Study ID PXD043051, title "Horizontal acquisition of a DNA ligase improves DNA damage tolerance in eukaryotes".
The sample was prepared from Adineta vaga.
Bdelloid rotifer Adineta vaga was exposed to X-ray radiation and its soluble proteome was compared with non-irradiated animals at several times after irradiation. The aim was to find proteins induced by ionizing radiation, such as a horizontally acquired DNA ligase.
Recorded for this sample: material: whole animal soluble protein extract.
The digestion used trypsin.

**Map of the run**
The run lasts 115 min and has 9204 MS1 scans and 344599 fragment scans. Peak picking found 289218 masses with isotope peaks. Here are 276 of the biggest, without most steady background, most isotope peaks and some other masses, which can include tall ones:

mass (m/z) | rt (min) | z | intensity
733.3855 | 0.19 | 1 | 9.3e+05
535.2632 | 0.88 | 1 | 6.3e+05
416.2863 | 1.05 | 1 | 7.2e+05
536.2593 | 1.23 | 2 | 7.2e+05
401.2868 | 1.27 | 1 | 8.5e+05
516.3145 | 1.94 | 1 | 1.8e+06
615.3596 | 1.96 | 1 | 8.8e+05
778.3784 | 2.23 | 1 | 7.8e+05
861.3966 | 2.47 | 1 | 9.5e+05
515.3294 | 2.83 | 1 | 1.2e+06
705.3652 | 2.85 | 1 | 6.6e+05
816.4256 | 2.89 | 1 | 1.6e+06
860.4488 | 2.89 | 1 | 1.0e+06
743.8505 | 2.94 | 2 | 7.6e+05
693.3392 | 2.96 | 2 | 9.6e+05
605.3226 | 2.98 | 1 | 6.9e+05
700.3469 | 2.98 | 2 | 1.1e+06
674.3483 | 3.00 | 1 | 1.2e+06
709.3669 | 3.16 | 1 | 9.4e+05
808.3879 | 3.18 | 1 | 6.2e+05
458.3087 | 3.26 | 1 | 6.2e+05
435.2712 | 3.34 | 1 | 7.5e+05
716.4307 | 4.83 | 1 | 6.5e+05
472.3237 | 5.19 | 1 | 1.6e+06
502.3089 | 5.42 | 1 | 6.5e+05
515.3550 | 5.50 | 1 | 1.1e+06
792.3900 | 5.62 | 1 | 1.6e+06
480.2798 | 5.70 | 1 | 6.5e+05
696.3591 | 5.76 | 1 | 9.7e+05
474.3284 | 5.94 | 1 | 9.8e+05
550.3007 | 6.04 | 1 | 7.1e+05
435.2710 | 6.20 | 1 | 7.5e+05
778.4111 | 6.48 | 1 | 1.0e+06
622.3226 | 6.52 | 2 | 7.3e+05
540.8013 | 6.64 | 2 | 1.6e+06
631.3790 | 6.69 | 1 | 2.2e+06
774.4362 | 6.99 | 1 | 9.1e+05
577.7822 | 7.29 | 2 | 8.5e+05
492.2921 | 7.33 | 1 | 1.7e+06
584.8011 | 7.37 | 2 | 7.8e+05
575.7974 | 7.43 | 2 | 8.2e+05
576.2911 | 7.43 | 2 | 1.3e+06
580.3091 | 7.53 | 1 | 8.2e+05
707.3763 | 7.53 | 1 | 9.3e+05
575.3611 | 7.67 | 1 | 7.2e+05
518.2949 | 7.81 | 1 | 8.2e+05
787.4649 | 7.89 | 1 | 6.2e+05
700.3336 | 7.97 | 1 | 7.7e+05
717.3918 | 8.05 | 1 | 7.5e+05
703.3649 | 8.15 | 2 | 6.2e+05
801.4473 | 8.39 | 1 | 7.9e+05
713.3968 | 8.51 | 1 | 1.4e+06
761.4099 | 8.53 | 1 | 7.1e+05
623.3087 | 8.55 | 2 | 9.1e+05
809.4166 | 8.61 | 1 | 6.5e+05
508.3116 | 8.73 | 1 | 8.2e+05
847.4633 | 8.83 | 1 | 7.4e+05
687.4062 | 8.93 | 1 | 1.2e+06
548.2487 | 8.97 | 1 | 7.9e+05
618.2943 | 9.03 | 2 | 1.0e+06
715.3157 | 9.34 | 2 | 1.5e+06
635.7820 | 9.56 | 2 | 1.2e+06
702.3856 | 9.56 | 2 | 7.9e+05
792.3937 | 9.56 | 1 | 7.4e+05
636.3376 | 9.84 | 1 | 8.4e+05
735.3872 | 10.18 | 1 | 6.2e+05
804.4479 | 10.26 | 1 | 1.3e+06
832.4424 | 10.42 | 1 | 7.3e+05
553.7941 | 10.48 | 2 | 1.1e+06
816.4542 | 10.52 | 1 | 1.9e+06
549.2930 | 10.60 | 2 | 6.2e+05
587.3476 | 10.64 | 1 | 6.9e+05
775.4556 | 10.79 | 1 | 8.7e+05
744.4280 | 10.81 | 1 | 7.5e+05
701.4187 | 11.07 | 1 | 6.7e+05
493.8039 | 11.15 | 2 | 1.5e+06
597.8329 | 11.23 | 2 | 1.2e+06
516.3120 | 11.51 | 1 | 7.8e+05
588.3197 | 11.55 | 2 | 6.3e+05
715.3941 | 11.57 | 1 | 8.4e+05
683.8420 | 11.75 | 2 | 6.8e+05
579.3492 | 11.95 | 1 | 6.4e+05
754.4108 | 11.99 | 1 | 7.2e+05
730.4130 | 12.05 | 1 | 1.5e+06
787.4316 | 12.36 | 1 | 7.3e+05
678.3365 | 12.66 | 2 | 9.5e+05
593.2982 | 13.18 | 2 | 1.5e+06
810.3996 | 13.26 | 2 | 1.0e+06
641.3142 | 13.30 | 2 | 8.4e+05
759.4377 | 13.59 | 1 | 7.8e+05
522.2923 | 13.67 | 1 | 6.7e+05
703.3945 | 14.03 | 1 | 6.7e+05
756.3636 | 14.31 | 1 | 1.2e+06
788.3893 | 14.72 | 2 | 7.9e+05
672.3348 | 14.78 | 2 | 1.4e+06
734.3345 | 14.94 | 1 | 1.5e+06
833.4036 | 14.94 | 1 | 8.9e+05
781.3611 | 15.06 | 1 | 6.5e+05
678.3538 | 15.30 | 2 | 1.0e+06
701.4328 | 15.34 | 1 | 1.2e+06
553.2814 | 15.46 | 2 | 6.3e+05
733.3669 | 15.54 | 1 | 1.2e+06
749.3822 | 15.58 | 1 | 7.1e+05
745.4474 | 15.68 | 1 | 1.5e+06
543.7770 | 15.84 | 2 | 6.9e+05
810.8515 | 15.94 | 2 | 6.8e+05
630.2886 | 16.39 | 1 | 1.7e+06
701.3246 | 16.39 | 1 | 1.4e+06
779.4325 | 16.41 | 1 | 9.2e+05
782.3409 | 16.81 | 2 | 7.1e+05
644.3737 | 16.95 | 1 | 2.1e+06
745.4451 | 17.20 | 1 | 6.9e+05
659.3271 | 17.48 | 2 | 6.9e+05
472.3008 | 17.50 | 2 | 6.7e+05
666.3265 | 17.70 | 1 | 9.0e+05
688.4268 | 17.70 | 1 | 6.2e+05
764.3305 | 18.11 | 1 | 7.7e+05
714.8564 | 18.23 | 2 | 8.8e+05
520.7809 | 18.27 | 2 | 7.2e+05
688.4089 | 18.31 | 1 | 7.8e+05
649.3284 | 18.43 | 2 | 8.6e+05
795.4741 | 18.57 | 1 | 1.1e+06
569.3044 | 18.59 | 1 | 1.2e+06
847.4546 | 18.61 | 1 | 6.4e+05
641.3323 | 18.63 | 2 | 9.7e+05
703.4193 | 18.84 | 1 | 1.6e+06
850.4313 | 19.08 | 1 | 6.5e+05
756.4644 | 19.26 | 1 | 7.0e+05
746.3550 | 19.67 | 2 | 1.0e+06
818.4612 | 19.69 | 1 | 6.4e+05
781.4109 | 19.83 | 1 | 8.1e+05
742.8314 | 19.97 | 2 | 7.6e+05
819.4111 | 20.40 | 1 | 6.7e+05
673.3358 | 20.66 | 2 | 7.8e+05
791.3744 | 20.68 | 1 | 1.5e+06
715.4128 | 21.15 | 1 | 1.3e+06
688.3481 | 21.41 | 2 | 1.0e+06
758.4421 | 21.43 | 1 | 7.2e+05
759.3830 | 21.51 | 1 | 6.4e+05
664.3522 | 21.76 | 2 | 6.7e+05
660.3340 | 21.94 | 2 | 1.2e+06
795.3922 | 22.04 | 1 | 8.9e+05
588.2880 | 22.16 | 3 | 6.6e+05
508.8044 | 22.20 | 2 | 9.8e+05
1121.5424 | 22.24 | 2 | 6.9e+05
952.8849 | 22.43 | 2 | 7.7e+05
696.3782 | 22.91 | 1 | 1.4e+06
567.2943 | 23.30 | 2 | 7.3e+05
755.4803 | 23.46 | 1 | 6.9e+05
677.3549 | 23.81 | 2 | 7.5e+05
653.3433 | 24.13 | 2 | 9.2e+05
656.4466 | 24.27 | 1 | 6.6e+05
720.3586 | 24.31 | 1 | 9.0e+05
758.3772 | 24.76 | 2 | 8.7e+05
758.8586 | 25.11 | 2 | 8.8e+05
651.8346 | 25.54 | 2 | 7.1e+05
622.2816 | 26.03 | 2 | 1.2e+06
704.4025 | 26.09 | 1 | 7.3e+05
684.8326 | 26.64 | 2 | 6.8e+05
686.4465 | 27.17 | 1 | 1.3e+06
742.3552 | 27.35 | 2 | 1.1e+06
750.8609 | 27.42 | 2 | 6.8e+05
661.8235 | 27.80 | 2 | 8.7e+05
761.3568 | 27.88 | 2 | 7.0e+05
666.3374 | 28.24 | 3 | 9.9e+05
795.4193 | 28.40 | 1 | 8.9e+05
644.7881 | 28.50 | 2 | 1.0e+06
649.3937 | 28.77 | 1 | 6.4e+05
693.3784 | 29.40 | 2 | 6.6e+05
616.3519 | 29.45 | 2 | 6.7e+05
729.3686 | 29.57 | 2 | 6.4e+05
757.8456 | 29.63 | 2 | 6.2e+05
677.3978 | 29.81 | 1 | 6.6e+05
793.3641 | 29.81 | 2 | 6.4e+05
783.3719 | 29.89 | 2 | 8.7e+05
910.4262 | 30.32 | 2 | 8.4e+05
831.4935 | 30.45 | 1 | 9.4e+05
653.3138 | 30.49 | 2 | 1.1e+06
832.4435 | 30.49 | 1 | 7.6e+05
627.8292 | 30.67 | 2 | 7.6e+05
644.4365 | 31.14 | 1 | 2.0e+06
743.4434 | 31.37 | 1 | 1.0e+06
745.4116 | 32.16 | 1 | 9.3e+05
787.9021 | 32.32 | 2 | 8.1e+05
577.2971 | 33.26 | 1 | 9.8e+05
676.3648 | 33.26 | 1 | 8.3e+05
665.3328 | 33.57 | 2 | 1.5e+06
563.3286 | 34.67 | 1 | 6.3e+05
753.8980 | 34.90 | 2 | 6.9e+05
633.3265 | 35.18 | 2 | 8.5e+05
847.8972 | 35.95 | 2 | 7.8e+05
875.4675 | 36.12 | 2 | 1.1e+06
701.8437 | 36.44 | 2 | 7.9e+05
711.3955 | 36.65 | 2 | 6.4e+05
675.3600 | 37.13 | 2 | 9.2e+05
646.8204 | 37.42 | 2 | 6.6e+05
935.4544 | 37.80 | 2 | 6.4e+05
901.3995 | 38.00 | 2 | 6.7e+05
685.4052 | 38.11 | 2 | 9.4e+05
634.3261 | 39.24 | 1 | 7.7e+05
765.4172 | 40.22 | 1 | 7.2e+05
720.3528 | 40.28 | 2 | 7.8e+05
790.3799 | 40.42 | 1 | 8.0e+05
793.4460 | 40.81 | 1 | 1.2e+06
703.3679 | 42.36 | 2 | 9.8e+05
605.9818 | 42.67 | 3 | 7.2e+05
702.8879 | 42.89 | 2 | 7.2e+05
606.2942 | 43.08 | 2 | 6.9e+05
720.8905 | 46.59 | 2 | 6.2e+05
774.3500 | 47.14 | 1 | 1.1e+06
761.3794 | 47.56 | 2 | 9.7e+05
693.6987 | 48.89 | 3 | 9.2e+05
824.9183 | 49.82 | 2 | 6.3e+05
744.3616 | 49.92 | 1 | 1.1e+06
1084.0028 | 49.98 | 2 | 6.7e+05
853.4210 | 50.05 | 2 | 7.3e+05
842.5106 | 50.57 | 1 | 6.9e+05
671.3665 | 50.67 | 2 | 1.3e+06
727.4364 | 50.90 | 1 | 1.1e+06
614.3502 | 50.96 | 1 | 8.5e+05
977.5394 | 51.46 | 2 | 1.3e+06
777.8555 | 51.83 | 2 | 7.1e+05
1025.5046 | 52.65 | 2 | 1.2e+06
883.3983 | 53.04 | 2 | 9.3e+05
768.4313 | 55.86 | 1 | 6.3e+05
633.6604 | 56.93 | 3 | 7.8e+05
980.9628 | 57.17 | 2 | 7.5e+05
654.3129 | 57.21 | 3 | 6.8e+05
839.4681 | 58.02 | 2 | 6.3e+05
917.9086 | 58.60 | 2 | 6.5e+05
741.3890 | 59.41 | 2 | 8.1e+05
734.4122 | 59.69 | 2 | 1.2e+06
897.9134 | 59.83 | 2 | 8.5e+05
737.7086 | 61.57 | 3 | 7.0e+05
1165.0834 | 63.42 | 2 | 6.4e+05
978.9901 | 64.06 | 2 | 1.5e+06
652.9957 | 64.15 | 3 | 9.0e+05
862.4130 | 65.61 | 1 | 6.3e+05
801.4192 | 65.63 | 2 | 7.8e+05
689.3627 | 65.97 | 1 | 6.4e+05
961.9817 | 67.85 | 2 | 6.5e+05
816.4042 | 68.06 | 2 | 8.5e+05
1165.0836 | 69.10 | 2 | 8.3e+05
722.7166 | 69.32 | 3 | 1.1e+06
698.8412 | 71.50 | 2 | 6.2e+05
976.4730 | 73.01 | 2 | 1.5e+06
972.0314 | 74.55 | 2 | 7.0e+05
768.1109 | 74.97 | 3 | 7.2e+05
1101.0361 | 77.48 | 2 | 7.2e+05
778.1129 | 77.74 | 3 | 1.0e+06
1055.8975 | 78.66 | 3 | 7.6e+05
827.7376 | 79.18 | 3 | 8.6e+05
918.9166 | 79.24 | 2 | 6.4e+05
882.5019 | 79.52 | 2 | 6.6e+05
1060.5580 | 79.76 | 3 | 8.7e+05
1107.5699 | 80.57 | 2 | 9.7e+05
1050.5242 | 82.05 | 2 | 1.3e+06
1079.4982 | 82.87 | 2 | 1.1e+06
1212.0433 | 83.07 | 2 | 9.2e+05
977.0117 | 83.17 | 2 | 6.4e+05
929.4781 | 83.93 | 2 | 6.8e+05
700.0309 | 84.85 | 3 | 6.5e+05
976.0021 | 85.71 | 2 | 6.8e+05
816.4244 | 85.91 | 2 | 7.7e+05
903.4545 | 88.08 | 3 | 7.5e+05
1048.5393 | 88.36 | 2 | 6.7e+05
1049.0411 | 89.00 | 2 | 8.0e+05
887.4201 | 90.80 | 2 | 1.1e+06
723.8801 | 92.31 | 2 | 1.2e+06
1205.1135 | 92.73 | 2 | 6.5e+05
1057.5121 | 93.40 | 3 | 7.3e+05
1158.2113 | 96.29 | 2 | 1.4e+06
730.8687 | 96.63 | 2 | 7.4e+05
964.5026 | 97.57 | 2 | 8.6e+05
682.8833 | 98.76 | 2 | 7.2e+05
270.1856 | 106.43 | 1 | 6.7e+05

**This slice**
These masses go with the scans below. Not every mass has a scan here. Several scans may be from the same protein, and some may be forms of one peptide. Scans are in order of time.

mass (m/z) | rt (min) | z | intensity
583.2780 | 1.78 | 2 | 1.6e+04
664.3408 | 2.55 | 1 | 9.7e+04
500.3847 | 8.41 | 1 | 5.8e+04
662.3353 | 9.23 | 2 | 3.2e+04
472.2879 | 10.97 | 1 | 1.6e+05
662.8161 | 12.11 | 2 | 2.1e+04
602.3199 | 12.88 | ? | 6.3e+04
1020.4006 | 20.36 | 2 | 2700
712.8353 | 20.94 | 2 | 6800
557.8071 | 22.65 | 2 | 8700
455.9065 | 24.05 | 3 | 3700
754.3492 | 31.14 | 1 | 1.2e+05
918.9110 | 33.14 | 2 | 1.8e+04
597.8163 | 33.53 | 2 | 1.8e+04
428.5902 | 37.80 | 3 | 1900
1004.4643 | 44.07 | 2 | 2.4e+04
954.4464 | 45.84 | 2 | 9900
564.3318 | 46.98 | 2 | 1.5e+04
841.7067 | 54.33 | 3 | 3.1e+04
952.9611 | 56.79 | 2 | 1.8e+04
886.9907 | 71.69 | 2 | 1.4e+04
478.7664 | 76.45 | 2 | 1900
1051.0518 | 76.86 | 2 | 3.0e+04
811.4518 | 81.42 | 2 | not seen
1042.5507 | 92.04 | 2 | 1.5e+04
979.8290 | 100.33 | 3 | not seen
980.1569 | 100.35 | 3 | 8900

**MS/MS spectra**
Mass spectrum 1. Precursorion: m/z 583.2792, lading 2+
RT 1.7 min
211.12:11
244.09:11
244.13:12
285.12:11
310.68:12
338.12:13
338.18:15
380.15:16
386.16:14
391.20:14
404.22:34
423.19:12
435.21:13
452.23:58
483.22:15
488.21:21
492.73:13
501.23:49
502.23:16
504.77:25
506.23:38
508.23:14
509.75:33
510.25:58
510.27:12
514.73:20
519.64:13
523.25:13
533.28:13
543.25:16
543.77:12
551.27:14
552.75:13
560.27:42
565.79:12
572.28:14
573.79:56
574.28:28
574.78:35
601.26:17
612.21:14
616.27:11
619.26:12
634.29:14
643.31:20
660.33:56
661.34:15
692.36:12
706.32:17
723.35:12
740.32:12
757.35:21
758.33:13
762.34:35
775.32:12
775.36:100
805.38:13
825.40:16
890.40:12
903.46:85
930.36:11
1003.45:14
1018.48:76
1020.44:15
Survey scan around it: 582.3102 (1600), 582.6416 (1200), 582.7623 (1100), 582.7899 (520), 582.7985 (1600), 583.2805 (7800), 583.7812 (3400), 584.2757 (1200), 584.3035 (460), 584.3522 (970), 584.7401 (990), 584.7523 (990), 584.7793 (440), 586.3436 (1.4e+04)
Explained peaks: [(244.09, "internal-DQ"), (244.13, "internal-DK"), (391.20, "b3"), (404.22, "y4"), (452.23, "y8²⁺"), (488.21, "b4-H2O"), (501.23, "y9-NH3²⁺"), (506.23, "b4"), (509.75, "y9²⁺"), (574.28, "precursor-H2O²⁺"), (616.27, "b5-H2O"), (634.29, "b5"), (643.31, "y6-NH3"), (660.33, "y6"), (757.35, "y7-H2O"), (758.33, "y7-NH3"), (762.34, "b6"), (775.36, "y7"), (903.46, "y8"), (1018.48, "y9")]
Peptide call: FDKDQQGGE(me)K
Posterior probability: 55%
Alternative assignments: another sequence or form (confidence 45%)
From: 3-hydroxyacyl-CoA dehydrogenase (VCS650_LOCUS27019, A0A814YAN4, Adineta steineri), if the peptide is right

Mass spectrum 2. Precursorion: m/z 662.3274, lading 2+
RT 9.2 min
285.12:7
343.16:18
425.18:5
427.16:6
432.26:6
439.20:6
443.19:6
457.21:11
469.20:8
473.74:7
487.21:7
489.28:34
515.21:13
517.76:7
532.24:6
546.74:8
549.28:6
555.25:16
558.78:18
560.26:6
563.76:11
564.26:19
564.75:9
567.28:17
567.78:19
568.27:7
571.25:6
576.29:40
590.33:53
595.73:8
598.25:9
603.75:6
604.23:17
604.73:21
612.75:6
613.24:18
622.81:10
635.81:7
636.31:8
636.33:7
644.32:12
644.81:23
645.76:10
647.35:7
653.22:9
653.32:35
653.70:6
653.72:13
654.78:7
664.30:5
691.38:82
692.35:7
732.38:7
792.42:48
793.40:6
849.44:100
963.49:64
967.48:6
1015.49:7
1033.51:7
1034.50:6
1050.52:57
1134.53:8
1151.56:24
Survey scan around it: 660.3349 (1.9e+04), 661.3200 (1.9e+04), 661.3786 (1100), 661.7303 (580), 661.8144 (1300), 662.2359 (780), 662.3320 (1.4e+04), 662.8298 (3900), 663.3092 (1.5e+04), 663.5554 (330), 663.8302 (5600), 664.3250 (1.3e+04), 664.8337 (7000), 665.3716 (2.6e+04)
Explained peaks: [(343.16, "b4-H2O"), (432.26, "y4"), (457.21, "b5-H2O"), (489.28, "y5"), (515.21, "b6-NH3"), (532.24, "b6"), (567.28, "y12-H2O²⁺"), (567.78, "y12-H2O²⁺ M+1"), (576.29, "y12²⁺"), (590.33, "y6"), (653.32, "precursor-H2O²⁺"), (691.38, "y7"), (792.42, "y8"), (849.44, "y9"), (963.49, "y10"), (1050.52, "y11"), (1134.53, "y12-NH3"), (1151.56, "y12")]
Peptide call: TATSNGTTTGGLSR
Posterior probability: 99%
From: Transcription factor IIIC putative zinc-finger domain-containing protein (XAT740_LOCUS51686, A0A816DCC7, Adineta ricciae)

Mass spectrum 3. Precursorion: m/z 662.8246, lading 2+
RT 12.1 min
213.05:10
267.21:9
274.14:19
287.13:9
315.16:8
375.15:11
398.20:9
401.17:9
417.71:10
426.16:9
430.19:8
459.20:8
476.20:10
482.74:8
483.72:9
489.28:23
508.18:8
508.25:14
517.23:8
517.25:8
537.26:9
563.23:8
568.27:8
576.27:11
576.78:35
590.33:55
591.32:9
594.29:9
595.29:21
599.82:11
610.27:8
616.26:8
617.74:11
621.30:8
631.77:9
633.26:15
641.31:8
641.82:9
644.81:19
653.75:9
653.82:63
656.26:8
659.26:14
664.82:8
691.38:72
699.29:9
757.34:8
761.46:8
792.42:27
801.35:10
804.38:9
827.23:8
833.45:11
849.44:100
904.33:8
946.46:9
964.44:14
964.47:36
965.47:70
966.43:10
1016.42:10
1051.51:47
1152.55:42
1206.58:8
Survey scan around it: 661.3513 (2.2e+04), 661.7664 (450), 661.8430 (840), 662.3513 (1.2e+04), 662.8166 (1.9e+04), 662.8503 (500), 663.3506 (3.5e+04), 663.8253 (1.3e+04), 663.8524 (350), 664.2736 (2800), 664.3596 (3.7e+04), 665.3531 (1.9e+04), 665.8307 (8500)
Against scan 2, the neutral mass is about 0.99 Da heavier. The peaks in common include scan 2's y5, y6, y7, y8 and y9. Shifted by that mass, divided by the ion's charge: that scan's y10 to 964.47, y11 to 1051.51, y12 to 1152.55, y12²⁺ to 576.78.
Explained peaks: [(274.14, "b3"), (375.15, "internal-ATSN(deam)"), (476.20, "b5"), (482.74, "y10²⁺"), (489.28, "y5"), (517.25, "y11-H2O²⁺"), (568.27, "y12-NH3²⁺"), (576.78, "y12²⁺"), (590.33, "y6"), (616.26, "b7-H2O"), (653.82, "precursor-H2O²⁺"), (691.38, "y7"), (792.42, "y8"), (849.44, "y9"), (946.46, "y10-H2O"), (964.47, "y10"), (1051.51, "y11"), (1152.55, "y12")]
Peptide call: TATSN(deam)GTTTGGLSR
Posterior probability: 99%
From: Transcription factor IIIC putative zinc-finger domain-containing protein (XAT740_LOCUS51686, A0A816DCC7, Adineta ricciae)

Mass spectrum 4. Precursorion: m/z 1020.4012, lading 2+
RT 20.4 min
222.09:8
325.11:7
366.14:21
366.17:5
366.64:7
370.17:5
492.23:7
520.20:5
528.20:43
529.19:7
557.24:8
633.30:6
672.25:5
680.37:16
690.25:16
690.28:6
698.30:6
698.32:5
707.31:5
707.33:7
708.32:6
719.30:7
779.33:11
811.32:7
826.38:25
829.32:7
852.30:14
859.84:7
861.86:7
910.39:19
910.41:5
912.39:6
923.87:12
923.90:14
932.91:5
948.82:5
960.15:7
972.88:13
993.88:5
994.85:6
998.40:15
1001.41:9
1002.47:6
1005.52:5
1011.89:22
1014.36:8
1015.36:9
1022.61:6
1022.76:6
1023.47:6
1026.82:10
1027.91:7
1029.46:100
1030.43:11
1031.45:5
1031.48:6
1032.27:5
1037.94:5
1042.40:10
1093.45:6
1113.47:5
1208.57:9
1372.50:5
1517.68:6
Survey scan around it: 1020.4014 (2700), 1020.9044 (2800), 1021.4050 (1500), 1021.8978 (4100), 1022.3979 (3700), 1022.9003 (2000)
Explained peaks: -
Peptide call: unidentified

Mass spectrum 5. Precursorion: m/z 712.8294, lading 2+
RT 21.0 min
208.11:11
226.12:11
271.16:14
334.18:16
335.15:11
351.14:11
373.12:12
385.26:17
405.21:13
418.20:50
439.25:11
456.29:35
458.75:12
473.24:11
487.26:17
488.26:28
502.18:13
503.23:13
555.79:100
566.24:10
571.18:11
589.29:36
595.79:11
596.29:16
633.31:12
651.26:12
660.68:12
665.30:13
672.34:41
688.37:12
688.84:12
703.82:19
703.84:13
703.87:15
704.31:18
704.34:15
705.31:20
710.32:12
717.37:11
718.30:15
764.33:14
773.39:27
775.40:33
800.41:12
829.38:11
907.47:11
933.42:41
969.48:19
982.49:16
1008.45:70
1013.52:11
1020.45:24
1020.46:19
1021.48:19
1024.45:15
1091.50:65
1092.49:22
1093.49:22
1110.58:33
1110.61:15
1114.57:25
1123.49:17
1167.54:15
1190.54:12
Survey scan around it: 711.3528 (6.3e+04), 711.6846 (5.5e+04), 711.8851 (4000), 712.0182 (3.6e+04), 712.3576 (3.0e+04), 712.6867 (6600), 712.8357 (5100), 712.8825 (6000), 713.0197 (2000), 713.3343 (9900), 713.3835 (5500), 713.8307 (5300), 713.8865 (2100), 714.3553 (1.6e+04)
Explained peaks: [(334.18, "b3"), (405.21, "b4"), (487.26, "y4"), (595.79, "y11²⁺"), (672.34, "y6"), (703.82, "precursor-H2O²⁺"), (704.31, "precursor-NH3²⁺"), (773.39, "y7"), (933.42, "y8"), (1020.45, "y9"), (1091.50, "y10"), (1190.54, "y11")]
Peptide call: SFVASC(cam)TGQPNTR
Posterior probability: 99%
From: Uncharacterized protein (EDS130_LOCUS21260, A0A814QW10, Adineta ricciae)

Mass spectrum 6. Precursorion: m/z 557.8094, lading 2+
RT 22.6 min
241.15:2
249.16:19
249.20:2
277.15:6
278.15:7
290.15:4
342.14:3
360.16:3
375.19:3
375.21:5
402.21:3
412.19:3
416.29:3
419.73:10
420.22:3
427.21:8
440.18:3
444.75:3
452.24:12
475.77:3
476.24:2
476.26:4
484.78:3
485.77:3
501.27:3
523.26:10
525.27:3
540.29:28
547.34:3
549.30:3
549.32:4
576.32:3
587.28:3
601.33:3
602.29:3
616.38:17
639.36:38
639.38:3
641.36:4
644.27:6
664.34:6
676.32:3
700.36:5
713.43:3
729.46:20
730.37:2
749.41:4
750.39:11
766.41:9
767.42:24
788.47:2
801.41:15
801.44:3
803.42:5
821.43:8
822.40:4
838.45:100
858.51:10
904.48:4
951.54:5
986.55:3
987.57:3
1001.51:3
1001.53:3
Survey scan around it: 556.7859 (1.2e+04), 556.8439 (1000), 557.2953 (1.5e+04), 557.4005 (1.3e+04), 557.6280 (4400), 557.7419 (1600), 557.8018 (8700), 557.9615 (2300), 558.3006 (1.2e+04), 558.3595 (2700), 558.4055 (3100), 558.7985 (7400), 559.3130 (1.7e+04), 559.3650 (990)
Explained peaks: [(249.16, "a2"), (277.15, "b2"), (290.15, "y2"), (375.21, "y6-H2O²⁺"), (419.73, "y7²⁺"), (427.21, "y3"), (476.24, "b4"), (523.26, "y4-NH3"), (540.29, "y4"), (549.30, "precursor-NH3²⁺"), (639.36, "y5"), (749.41, "y6-H2O"), (750.39, "y6-NH3"), (767.42, "y6"), (821.43, "y7-NH3"), (838.45, "y7"), (951.54, "y8")]
Peptide call: YIAQVLHDR
Posterior probability: 90%
From: 3-hydroxyacyl-CoA dehydrogenase (VCS650_LOCUS27019, A0A814YAN4, Adineta steineri)

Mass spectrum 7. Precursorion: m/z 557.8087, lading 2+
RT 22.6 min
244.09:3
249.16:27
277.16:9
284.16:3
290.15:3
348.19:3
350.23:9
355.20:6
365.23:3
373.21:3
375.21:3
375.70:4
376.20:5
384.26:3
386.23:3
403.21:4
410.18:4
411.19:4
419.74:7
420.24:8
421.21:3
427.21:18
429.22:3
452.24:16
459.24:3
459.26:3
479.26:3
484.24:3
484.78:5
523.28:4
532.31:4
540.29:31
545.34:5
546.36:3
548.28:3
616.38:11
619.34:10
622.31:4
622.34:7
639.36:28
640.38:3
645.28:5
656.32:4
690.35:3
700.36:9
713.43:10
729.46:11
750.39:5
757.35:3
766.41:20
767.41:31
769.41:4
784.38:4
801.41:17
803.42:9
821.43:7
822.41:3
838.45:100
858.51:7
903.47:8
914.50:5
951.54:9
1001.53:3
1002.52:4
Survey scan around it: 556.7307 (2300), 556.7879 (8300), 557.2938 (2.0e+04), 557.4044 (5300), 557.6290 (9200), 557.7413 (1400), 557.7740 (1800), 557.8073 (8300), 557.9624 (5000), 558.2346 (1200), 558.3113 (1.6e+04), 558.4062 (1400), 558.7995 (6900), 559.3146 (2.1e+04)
Same precursor as scan 6 and at about the same time. The peaks in common include scan 6's y2, y3, y4, y5, y6, y7, y7²⁺ and y8.
Explained peaks: [(249.16, "a2"), (277.16, "b2"), (290.15, "y2"), (348.19, "b3"), (375.21, "y6-H2O²⁺"), (375.70, "y6-NH3²⁺"), (410.18, "y3-NH3"), (419.74, "y7²⁺"), (427.21, "y3"), (540.29, "y4"), (622.34, "y5-NH3"), (639.36, "y5"), (750.39, "y6-NH3"), (767.41, "y6"), (821.43, "y7-NH3"), (838.45, "y7"), (951.54, "y8")]
Peptide call: YIAQVLHDR
Posterior probability: 99%
From: 3-hydroxyacyl-CoA dehydrogenase (VCS650_LOCUS27019, A0A814YAN4, Adineta steineri)

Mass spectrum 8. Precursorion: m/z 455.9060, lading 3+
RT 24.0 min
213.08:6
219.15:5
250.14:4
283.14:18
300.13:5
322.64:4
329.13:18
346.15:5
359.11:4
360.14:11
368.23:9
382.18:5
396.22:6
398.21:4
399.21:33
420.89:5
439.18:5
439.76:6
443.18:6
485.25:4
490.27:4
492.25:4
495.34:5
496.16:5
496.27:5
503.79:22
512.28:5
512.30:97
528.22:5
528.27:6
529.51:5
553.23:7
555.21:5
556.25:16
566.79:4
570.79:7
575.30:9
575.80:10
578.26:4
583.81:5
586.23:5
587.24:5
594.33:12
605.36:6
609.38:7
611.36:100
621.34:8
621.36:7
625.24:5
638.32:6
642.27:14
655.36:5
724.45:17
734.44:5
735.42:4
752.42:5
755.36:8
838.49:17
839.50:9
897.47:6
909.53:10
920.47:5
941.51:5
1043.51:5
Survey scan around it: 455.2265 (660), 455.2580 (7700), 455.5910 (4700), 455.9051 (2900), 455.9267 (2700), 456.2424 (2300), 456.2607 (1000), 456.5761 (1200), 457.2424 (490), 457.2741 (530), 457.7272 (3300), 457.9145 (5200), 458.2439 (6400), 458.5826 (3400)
Explained peaks: [(283.14, "internal-PAN"), (329.13, "internal-C(cam)PA"), (360.14, "b3"), (382.18, "y3-NH3"), (396.22, "internal-PANI"), (399.21, "y3"), (439.18, "b4-H2O"), (503.79, "y9²⁺"), (512.30, "y4"), (528.22, "b5"), (575.30, "y10-NH3²⁺"), (575.80, "y10-NH3²⁺ M+1"), (583.81, "y10²⁺"), (594.33, "y5-NH3"), (611.36, "y5"), (625.24, "b6-NH3"), (642.27, "b6"), (724.45, "y6"), (755.36, "b7"), (838.49, "y7"), (909.53, "y8")]
Peptide call: AQC(cam)PANIVISHR
Posterior probability: 99%
From: 3-hydroxyacyl-CoA dehydrogenase (VCS650_LOCUS27019, A0A814YAN4, Adineta steineri)

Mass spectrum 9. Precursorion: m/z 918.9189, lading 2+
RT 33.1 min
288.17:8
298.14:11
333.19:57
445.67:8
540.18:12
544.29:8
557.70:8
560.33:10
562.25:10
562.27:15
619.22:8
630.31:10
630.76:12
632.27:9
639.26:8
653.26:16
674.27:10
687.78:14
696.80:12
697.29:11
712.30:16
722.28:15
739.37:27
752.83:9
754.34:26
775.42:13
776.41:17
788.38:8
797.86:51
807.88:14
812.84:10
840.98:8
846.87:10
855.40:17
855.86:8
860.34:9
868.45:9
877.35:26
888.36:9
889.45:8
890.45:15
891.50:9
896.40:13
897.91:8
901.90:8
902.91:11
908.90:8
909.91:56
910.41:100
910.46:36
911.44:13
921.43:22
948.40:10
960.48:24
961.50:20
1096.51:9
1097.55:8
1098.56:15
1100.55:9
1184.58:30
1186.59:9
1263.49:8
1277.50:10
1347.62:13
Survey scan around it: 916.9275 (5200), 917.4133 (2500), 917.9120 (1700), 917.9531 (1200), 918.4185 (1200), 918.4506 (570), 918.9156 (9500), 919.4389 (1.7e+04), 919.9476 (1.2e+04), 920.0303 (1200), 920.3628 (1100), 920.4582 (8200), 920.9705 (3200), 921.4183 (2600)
Explained peaks: [(333.19, "y2"), (560.33, "y4"), (630.76, "b11-NH3²⁺"), (639.26, "b11²⁺"), (653.26, "b5"), (687.78, "b12-NH3²⁺"), (722.28, "b6-H2O"), (752.83, "b13²⁺"), (754.34, "y12²⁺"), (775.42, "y6"), (797.86, "y13²⁺"), (877.35, "b7"), (889.45, "y7"), (909.91, "precursor-H2O²⁺"), (910.41, "precursor-NH3²⁺"), (948.40, "b8"), (960.48, "y8"), (1097.55, "y9"), (1184.58, "y10"), (1277.50, "b11"), (1347.62, "y11")]
Peptide call: EISC(cam)YSHANSQNLWK
Posterior probability: 75%
Alternative assignments: another sequence or form (confidence 25%)

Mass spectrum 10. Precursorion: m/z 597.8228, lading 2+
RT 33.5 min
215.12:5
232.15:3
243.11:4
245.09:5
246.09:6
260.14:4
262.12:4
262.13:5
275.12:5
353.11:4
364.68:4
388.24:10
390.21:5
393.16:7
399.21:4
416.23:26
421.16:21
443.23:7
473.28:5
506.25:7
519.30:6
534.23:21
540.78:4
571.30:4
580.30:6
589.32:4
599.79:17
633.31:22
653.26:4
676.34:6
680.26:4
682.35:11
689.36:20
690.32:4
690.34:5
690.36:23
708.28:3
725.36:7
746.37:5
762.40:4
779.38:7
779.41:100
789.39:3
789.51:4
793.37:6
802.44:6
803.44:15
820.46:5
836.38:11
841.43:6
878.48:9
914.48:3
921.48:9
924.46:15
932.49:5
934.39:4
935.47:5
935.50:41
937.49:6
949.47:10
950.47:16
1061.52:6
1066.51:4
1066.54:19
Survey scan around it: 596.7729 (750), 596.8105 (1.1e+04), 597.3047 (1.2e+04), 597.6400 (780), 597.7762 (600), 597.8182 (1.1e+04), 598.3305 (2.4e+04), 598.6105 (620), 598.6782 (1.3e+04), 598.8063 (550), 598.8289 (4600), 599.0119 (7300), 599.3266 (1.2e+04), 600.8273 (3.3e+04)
Explained peaks: -
Peptide call: not identified

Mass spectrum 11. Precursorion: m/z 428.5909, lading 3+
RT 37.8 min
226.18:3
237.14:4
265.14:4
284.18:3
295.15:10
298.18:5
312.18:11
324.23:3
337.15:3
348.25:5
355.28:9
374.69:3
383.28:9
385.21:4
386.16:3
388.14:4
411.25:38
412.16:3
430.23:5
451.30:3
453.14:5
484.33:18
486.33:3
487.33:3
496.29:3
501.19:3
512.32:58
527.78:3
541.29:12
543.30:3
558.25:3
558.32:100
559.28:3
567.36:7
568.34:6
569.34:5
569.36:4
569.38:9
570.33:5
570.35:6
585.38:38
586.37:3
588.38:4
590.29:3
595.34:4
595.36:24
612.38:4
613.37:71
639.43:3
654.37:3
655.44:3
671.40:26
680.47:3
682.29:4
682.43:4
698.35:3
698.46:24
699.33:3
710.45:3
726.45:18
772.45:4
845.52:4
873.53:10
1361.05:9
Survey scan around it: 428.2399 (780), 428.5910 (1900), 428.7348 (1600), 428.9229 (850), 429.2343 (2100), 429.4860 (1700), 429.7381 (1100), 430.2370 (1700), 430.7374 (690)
Explained peaks: [(237.14, "internal-VH"), (295.15, "y2-NH3"), (298.18, "b5-H2O²⁺"), (312.18, "y2"), (355.28, "a3"), (383.28, "b3"), (411.25, "y3"), (484.33, "a4"), (512.32, "b4"), (541.29, "y4-NH3"), (558.32, "y4"), (585.38, "a5"), (595.36, "b5-H2O"), (613.37, "b5"), (654.37, "y5-NH3"), (671.40, "y5"), (698.46, "a6"), (726.45, "b6"), (772.45, "y6"), (873.53, "b7")]
Peptide call: RILETIFVHR
Posterior probability: 99%
From: very-long-chain enoyl-CoA reductase (IZO911_LOCUS17, A0A813M973, Adineta steineri)

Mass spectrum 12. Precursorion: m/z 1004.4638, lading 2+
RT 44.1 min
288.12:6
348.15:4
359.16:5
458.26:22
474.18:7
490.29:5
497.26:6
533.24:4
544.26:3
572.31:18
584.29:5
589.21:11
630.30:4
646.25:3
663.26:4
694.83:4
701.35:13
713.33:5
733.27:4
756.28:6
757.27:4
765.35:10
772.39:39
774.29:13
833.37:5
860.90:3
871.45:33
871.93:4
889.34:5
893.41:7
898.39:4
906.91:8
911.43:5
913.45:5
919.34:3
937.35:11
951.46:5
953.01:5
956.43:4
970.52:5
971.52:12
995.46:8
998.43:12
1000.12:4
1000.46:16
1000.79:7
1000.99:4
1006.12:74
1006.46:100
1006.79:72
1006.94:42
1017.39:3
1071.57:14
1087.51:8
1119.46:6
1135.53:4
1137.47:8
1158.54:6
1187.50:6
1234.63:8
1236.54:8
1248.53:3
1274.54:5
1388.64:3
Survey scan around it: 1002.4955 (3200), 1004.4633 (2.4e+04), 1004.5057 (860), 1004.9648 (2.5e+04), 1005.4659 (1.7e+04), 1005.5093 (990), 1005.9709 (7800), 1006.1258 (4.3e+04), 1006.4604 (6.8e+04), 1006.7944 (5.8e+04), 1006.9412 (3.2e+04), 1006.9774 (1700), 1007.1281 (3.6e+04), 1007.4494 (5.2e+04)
Explained peaks: [(458.26, "y4"), (572.31, "y5"), (701.35, "y6"), (772.39, "y7"), (871.45, "y8"), (970.52, "y9"), (971.52, "y9 M+1")]
Peptide call: GDANDEGQYSVVAENPVDK picked at isotope +1
Posterior probability: 75%
Alternative assignments: another sequence or form (confidence 25%)
From: Ig-like domain-containing protein (QVE165_LOCUS40219, A0A815PJ81, Adineta steineri), if the peptide is right

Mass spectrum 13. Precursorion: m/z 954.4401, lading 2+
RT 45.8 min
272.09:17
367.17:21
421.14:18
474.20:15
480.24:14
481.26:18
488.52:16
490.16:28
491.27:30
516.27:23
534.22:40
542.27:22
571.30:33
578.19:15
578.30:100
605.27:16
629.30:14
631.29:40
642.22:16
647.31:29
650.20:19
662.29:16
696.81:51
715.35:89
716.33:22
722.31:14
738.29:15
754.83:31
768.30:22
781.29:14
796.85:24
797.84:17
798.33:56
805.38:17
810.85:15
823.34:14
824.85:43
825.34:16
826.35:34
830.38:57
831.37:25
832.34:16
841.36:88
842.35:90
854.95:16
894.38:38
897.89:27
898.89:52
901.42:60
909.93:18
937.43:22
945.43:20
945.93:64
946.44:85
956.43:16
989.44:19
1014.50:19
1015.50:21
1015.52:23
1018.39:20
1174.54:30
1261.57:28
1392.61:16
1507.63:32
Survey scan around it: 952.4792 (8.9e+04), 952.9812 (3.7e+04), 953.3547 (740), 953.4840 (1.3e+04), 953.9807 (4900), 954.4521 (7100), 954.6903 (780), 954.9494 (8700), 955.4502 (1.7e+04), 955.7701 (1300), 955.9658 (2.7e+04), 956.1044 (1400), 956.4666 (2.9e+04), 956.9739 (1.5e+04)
Explained peaks: [(491.27, "y4"), (516.27, "b5"), (578.30, "y5"), (629.30, "b6-H2O"), (631.29, "y11²⁺"), (647.31, "b6"), (696.81, "y12²⁺"), (715.35, "y6"), (716.33, "b7-H2O"), (797.84, "y14²⁺"), (824.85, "b15²⁺"), (830.38, "y7"), (832.34, "y15-H2O²⁺"), (841.36, "y15²⁺"), (894.38, "b8"), (897.89, "y16²⁺"), (901.42, "y8"), (945.43, "precursor-H2O²⁺"), (945.93, "precursor-NH3²⁺"), (946.44, "precursor-NH3²⁺ M+1"), (989.44, "b9-H2O"), (1014.50, "y9"), (1015.50, "y9 M+1"), (1174.54, "y10"), (1261.57, "y11"), (1392.61, "y12"), (1507.63, "y13")]
Peptide call: ILSSDMSC(cam)LADHSC(cam)AIK
Posterior probability: 99%
From: Uncharacterized protein (EDS130_LOCUS21260, A0A814QW10, Adineta ricciae)

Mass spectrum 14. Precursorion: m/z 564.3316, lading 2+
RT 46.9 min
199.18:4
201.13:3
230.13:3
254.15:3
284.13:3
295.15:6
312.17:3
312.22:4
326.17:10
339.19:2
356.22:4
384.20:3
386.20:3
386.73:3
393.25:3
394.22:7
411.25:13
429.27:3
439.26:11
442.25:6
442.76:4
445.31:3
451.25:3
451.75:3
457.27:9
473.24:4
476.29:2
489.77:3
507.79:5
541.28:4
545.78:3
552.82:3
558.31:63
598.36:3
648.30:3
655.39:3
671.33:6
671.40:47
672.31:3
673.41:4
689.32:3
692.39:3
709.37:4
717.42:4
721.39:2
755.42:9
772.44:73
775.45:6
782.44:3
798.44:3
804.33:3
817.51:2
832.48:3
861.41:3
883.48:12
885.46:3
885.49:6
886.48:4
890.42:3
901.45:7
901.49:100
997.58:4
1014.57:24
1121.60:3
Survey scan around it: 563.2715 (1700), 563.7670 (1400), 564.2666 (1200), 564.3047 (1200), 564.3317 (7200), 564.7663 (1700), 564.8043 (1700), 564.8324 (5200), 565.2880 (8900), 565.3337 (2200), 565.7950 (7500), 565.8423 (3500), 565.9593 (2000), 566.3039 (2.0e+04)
Compared with scan 11, the neutral mass is about 156.10 Da lighter. Shared peaks include that scan's y3, y4, y5 and y6. Moved by the same mass: scan 11's b4 to 356.22 (b3 here), b5 to 457.27 (b4 here), b7 to 717.42 (b6 here).
Explained peaks: [(199.18, "a2"), (295.15, "y2-NH3"), (356.22, "b3"), (386.73, "y6²⁺"), (394.22, "y3-NH3"), (411.25, "y3"), (429.27, "a4"), (439.26, "b4-H2O"), (442.25, "y7-H2O²⁺"), (451.25, "y7²⁺"), (457.27, "b4"), (507.79, "y8²⁺"), (541.28, "y4-NH3"), (558.31, "y4"), (671.40, "y5"), (717.42, "b6"), (755.42, "y6-NH3"), (772.44, "y6"), (883.48, "y7-H2O"), (901.49, "y7"), (1014.57, "y8")]
Peptide call: ILETIFVHR
Posterior probability: 99%
From: very-long-chain enoyl-CoA reductase (IZO911_LOCUS17, A0A813M973, Adineta steineri)

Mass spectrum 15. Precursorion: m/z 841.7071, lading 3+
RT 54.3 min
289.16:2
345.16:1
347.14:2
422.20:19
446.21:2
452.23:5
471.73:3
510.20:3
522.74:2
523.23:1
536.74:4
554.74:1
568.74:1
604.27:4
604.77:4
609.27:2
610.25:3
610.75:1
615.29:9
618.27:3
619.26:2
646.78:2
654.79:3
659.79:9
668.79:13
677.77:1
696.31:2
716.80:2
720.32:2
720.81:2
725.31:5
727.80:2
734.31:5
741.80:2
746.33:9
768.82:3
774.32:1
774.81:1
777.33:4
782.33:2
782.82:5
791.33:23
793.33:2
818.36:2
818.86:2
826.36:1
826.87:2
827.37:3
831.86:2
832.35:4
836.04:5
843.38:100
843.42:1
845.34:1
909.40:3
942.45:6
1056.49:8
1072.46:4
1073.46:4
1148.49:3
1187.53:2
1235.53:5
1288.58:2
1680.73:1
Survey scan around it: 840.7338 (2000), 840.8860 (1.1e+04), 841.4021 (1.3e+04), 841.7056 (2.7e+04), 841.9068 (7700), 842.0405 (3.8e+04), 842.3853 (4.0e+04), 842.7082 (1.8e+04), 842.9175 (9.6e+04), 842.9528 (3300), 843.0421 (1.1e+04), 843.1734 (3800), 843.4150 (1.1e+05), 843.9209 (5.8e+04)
Explained peaks: -
Peptide call: none found

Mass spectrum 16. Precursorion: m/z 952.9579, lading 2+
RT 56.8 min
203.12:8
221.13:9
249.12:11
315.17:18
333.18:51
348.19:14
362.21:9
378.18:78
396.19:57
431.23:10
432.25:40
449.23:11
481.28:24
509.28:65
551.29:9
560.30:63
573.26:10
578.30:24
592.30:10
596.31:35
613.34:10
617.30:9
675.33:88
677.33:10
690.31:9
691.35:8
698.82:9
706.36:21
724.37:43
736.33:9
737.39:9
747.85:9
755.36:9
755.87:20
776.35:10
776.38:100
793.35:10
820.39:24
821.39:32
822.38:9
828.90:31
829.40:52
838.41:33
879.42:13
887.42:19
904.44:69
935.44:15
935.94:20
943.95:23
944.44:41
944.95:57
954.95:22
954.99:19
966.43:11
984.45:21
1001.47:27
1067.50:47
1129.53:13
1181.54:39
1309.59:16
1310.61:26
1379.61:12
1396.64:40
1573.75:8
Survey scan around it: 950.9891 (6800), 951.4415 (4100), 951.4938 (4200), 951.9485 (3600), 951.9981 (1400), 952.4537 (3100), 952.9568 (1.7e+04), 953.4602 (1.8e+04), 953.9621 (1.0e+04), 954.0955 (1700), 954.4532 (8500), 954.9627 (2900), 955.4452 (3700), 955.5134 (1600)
Explained peaks: [(221.13, "a2"), (249.12, "b2"), (315.17, "y3-H2O"), (333.18, "y3"), (348.19, "internal-FLS"), (362.21, "internal-TFL"), (378.18, "b3-H2O"), (396.19, "b3"), (481.28, "a4"), (509.28, "b4"), (578.30, "b5-H2O"), (596.31, "b5"), (690.31, "y12-NH3²⁺"), (698.82, "y12²⁺"), (755.36, "y13²⁺"), (820.39, "y14-NH3²⁺"), (828.90, "y14²⁺"), (829.40, "y14²⁺ M+1"), (879.42, "y15²⁺"), (943.95, "precursor-H2O²⁺"), (944.44, "precursor-NH3²⁺"), (944.95, "precursor-NH3²⁺ M+1"), (1379.61, "y12-NH3"), (1396.64, "y12")]
Peptide call: FTFLSNNYQTDQIEGK
Posterior probability: 90%
From: DUF4139 domain-containing protein (EDS130_LOCUS15071, A0A814CHU0, Adineta ricciae)

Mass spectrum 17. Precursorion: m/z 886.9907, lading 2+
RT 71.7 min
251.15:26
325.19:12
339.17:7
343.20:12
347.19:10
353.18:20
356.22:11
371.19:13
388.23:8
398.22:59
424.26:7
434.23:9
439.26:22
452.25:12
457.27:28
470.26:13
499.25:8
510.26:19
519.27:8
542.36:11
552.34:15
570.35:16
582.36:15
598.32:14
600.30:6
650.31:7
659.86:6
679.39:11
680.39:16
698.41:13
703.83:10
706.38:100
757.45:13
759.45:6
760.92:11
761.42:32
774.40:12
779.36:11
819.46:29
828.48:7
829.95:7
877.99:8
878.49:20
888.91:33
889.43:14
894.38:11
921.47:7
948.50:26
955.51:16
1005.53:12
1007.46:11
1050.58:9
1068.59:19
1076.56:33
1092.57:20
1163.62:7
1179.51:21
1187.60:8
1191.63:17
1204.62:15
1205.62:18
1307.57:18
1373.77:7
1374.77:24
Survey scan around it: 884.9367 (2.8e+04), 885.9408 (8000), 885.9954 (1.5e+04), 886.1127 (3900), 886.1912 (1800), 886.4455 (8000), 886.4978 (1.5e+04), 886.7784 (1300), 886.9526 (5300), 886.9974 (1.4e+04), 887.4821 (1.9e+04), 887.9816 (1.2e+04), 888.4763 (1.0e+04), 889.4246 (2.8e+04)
Explained peaks: -
Peptide call: unidentified
Seems to contain ions of: IHFPLATYAPIISAEK (2+), giving b2 251.15, y3 347.19, b3 398.22, y4 434.23, b6 679.39, y7 757.45, y8 828.48, y13 1373.77

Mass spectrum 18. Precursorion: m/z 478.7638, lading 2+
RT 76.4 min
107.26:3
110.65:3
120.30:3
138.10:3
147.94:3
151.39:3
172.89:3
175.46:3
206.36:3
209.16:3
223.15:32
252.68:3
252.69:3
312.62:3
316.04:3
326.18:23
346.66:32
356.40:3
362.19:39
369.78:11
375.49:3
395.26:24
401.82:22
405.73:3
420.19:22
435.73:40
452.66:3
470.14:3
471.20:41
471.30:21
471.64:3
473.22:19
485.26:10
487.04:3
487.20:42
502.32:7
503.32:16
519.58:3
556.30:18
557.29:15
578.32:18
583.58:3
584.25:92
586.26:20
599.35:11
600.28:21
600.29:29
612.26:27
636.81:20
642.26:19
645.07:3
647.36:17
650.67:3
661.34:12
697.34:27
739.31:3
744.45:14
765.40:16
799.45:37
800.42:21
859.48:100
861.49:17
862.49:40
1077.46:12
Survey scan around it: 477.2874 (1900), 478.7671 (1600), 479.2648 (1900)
Explained peaks: -
Peptide call: unassigned

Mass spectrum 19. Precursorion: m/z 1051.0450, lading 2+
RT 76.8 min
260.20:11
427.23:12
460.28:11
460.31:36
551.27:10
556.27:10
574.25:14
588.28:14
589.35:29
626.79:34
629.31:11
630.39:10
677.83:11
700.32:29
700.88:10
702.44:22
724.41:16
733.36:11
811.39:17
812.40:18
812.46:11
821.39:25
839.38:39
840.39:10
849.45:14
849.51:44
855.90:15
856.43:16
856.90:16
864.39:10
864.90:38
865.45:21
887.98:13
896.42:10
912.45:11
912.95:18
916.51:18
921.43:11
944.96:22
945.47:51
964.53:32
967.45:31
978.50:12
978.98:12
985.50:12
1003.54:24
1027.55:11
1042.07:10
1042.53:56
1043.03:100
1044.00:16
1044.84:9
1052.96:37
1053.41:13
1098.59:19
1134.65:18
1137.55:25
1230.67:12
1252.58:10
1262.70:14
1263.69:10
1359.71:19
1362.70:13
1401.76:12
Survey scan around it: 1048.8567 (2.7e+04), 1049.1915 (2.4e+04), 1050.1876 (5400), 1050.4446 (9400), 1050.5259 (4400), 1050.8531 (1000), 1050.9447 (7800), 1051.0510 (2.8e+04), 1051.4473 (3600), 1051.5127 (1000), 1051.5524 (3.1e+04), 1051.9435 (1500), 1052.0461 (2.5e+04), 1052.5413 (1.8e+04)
Explained peaks: [(260.20, "y2"), (427.23, "b5"), (724.41, "b8-H2O"), (916.51, "y9"), (985.50, "b10"), (1003.54, "y10"), (1098.59, "b11"), (1230.67, "y12"), (1359.71, "y13")]
Peptide call: GNGVVTTIENISANATIADLK
Posterior probability: 90%
From: very-long-chain enoyl-CoA reductase (IZO911_LOCUS17, A0A813M973, Adineta steineri)

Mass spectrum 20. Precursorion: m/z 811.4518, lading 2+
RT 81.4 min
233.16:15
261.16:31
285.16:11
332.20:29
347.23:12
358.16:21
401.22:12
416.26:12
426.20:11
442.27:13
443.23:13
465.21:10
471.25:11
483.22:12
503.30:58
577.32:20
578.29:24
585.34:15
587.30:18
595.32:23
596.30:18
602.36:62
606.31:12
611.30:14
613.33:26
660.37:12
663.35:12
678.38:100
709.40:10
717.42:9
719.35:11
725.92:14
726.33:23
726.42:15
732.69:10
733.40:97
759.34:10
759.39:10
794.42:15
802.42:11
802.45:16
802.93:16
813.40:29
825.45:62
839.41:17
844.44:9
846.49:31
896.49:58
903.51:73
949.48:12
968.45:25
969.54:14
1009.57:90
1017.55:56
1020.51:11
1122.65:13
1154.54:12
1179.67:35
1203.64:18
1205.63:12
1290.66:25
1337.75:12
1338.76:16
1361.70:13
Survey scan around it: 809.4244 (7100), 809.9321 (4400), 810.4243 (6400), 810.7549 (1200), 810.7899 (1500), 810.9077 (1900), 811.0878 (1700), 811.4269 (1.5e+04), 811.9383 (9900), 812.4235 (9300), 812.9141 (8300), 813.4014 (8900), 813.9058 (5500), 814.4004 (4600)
Explained peaks: [(285.16, "b3"), (332.20, "internal-LAF"), (347.23, "y3"), (426.20, "b5-NH3"), (443.23, "b5"), (483.22, "b6-NH3"), (585.34, "a7"), (595.32, "b7-H2O"), (596.30, "b7-NH3"), (613.33, "b7"), (660.37, "y6-H2O"), (678.38, "y6"), (709.40, "b8-NH3"), (725.92, "y14²⁺"), (726.42, "b8"), (802.45, "precursor-H2O²⁺"), (825.45, "y7"), (896.49, "y8"), (1009.57, "y9"), (1122.65, "y10"), (1179.67, "y11"), (1337.75, "y13"), (1338.76, "y13 M+1")]
Peptide call: GNIGTGILAFPYALSK
Posterior probability: 99%
From: Amino acid transporter transmembrane domain-containing protein (XAT740_LOCUS44097, A0A815Y8X9, Adineta ricciae)

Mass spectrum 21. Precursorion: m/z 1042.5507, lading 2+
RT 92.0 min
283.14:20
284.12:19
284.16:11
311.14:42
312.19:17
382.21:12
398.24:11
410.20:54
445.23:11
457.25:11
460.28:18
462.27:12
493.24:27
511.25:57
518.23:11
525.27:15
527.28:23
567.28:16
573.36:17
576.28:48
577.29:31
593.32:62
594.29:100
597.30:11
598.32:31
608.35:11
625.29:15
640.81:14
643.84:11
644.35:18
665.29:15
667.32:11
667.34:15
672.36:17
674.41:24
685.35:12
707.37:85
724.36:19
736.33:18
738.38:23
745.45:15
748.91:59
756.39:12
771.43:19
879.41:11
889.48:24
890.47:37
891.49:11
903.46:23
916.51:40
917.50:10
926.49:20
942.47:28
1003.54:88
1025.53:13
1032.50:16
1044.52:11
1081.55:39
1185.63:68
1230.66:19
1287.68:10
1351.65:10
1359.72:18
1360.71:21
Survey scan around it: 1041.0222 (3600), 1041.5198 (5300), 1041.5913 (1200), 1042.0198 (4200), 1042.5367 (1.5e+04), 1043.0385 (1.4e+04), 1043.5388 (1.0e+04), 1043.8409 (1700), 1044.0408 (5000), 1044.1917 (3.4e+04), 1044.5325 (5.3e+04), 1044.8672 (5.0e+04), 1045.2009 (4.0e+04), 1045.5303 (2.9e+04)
Explained peaks: [(283.14, "a4"), (311.14, "b4"), (410.20, "b5"), (445.23, "internal-TTIE"), (493.24, "b6-H2O"), (511.25, "b6"), (594.29, "b7-H2O"), (707.37, "b8-H2O"), (916.51, "y9"), (1003.54, "y10"), (1081.55, "b11"), (1359.72, "y13"), (1360.71, "y13 M+1")]
Peptide call: GN(-nh3)GVVTTIENISANATIADLK
Posterior probability: 35%
Alternative assignments: another sequence or form (confidence 65%)
From: very-long-chain enoyl-CoA reductase (IZO911_LOCUS17, A0A813M973, Adineta steineri), if the peptide is right

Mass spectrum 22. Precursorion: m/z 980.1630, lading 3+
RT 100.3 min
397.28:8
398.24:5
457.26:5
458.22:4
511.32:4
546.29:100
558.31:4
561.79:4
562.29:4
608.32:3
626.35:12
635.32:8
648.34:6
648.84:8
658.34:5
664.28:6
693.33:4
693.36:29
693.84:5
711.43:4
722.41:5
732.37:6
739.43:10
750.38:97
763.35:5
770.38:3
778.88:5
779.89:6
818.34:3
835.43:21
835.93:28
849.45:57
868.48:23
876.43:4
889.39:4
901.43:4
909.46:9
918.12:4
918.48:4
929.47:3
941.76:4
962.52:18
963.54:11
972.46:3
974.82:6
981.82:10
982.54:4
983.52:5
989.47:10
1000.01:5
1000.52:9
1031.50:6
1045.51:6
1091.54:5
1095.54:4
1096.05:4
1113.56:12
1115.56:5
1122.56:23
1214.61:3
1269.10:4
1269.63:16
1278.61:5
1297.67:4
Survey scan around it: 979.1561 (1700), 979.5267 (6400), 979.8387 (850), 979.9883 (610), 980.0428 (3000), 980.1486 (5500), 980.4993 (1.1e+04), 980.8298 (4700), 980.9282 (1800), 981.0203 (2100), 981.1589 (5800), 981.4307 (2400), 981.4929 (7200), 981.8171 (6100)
Explained peaks: [(546.29, "y5"), (561.79, "y10²⁺"), (562.29, "y10²⁺ M+1"), (635.32, "y11²⁺"), (693.36, "y6"), (732.37, "y7-H2O"), (750.38, "y7"), (849.45, "y8"), (962.52, "y9"), (1122.56, "y10"), (1269.10, "y22-H2O²⁺"), (1269.63, "y11")]
Peptide call: AVVLNDIENMNVENLFC(cam)IVGFPNTSK picked at isotope +1
Posterior probability: 65%
Alternative assignments: AVVLNDIENMN(deam)VENLFC(cam)IVGFPNTSK (confidence 5%); AVVLNDIENMNVEN(deam)LFC(cam)IVGFPNTSK (confidence 5%); AVVLNDIEN(deam)MNVENLFC(cam)IVGFPNTSK (confidence 5%); another sequence or form (confidence 20%)
Deamidation and a 13C precursor both add about 1 Da.
From: DUF4139 domain-containing protein (EDS130_LOCUS15071, A0A814CHU0, Adineta ricciae)

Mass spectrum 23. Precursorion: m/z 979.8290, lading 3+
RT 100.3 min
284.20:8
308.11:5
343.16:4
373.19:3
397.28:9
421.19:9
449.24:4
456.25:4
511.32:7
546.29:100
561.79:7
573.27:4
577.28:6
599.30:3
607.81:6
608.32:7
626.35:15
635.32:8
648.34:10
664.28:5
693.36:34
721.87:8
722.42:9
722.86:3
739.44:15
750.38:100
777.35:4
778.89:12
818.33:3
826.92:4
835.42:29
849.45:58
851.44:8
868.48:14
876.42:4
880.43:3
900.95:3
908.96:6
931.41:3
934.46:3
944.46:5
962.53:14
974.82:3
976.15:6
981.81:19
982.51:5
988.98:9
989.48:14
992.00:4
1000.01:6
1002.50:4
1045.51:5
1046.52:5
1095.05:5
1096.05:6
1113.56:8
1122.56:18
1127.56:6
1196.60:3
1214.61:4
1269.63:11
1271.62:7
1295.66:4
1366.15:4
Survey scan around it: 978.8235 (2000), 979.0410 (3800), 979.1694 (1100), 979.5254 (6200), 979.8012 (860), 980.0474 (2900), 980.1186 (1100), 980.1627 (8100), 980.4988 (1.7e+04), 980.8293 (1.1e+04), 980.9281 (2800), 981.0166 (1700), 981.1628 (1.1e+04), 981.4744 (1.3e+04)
Explained peaks: [(308.11, "internal-FC(cam)"), (343.16, "internal-LND"), (373.19, "internal-C(cam)IV"), (421.19, "internal-LFC(cam)"), (449.24, "y4"), (456.25, "internal-LNDI"), (546.29, "y5"), (561.79, "y10²⁺"), (635.32, "y11²⁺"), (693.36, "y6"), (750.38, "y7"), (849.45, "y8"), (962.53, "y9"), (1122.56, "y10"), (1269.63, "y11")]
Peptide call: AVVLNDIENMNVENLFC(cam)IVGFPNTSK
Posterior probability: 90%
From: DUF4139 domain-containing protein (EDS130_LOCUS15071, A0A814CHU0, Adineta ricciae)

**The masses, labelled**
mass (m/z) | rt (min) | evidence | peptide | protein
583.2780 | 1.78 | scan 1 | FDKDQQGGE(me)K (uncertain) | 3-hydroxyacyl-CoA dehydrogenase (A0A814YAN4), if the peptide is right
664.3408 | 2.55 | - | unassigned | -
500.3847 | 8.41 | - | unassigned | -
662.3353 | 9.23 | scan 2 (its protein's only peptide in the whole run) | TATSNGTTTGGLSR | Transcription factor IIIC putative zinc-finger domain-containing protein (A0A816DCC7) (rests on one peptide)
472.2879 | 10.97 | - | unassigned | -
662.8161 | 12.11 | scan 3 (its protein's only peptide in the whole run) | TATSN(deam)GTTTGGLSR | Transcription factor IIIC putative zinc-finger domain-containing protein (A0A816DCC7) (rests on one peptide)
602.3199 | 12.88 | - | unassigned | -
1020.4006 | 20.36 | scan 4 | unassigned | -
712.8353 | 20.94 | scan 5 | SFVASC(cam)TGQPNTR | Uncharacterized protein (A0A814QW10)
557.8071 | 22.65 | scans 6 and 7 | YIAQVLHDR | 3-hydroxyacyl-CoA dehydrogenase (A0A814YAN4)
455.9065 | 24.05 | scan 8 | AQC(cam)PANIVISHR | 3-hydroxyacyl-CoA dehydrogenase (A0A814YAN4)
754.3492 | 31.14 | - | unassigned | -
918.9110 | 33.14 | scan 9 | EISC(cam)YSHANSQNLWK (uncertain) | -
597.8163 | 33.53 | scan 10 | unassigned | -
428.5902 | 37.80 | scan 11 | RILETIFVHR | very-long-chain enoyl-CoA reductase (A0A813M973)
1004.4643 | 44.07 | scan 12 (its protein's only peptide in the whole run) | GDANDEGQYSVVAENPVDK picked at isotope +1 (uncertain) | Ig-like domain-containing protein (A0A815PJ81), if the peptide is right (rests on one peptide)
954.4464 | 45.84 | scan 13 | ILSSDMSC(cam)LADHSC(cam)AIK | Uncharacterized protein (A0A814QW10)
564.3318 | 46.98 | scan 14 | ILETIFVHR | very-long-chain enoyl-CoA reductase (A0A813M973)
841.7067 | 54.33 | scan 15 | unassigned | -
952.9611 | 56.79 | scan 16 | FTFLSNNYQTDQIEGK | DUF4139 domain-containing protein (A0A814CHU0)
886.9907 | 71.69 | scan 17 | unassigned | -
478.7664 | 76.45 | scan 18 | unassigned | -
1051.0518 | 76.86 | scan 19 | GNGVVTTIENISANATIADLK | very-long-chain enoyl-CoA reductase (A0A813M973)
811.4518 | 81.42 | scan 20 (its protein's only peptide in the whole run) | GNIGTGILAFPYALSK | Amino acid transporter transmembrane domain-containing protein (A0A815Y8X9) (rests on one peptide)
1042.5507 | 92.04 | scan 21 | GN(-nh3)GVVTTIENISANATIADLK (only a guess) | very-long-chain enoyl-CoA reductase (A0A813M973), if the peptide is right
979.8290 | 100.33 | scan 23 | AVVLNDIENMNVENLFC(cam)IVGFPNTSK | DUF4139 domain-containing protein (A0A814CHU0)
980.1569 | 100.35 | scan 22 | AVVLNDIENMNVENLFC(cam)IVGFPNTSK picked at isotope +1 (uncertain) | DUF4139 domain-containing protein (A0A814CHU0)

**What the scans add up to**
- Scans 5 and 13: 2 peptides of Uncharacterized protein (EDS130_LOCUS21260, A0A814QW10, Adineta ricciae). These scans cover residues 35-47 and 620-636 of its 807 residues.
- Scans 6, 7 and 8: 2 peptides of 3-hydroxyacyl-CoA dehydrogenase (VCS650_LOCUS27019, A0A814YAN4, Adineta steineri). These scans cover residues 292-303 and 399-407 of its 688 residues. Scan 1 may belong here too.
- Scans 11, 14 and 19: 3 peptides of very-long-chain enoyl-CoA reductase (IZO911_LOCUS17, A0A813M973, Adineta steineri). These scans cover residues 19-39 and 146-155 of its 315 residues. Scan 21 may belong here too.
- Scans 16, 22 and 23: 2 peptides of DUF4139 domain-containing protein (EDS130_LOCUS15071, A0A814CHU0, Adineta ricciae). These scans cover residues 256-281 and 483-498 of its 570 residues.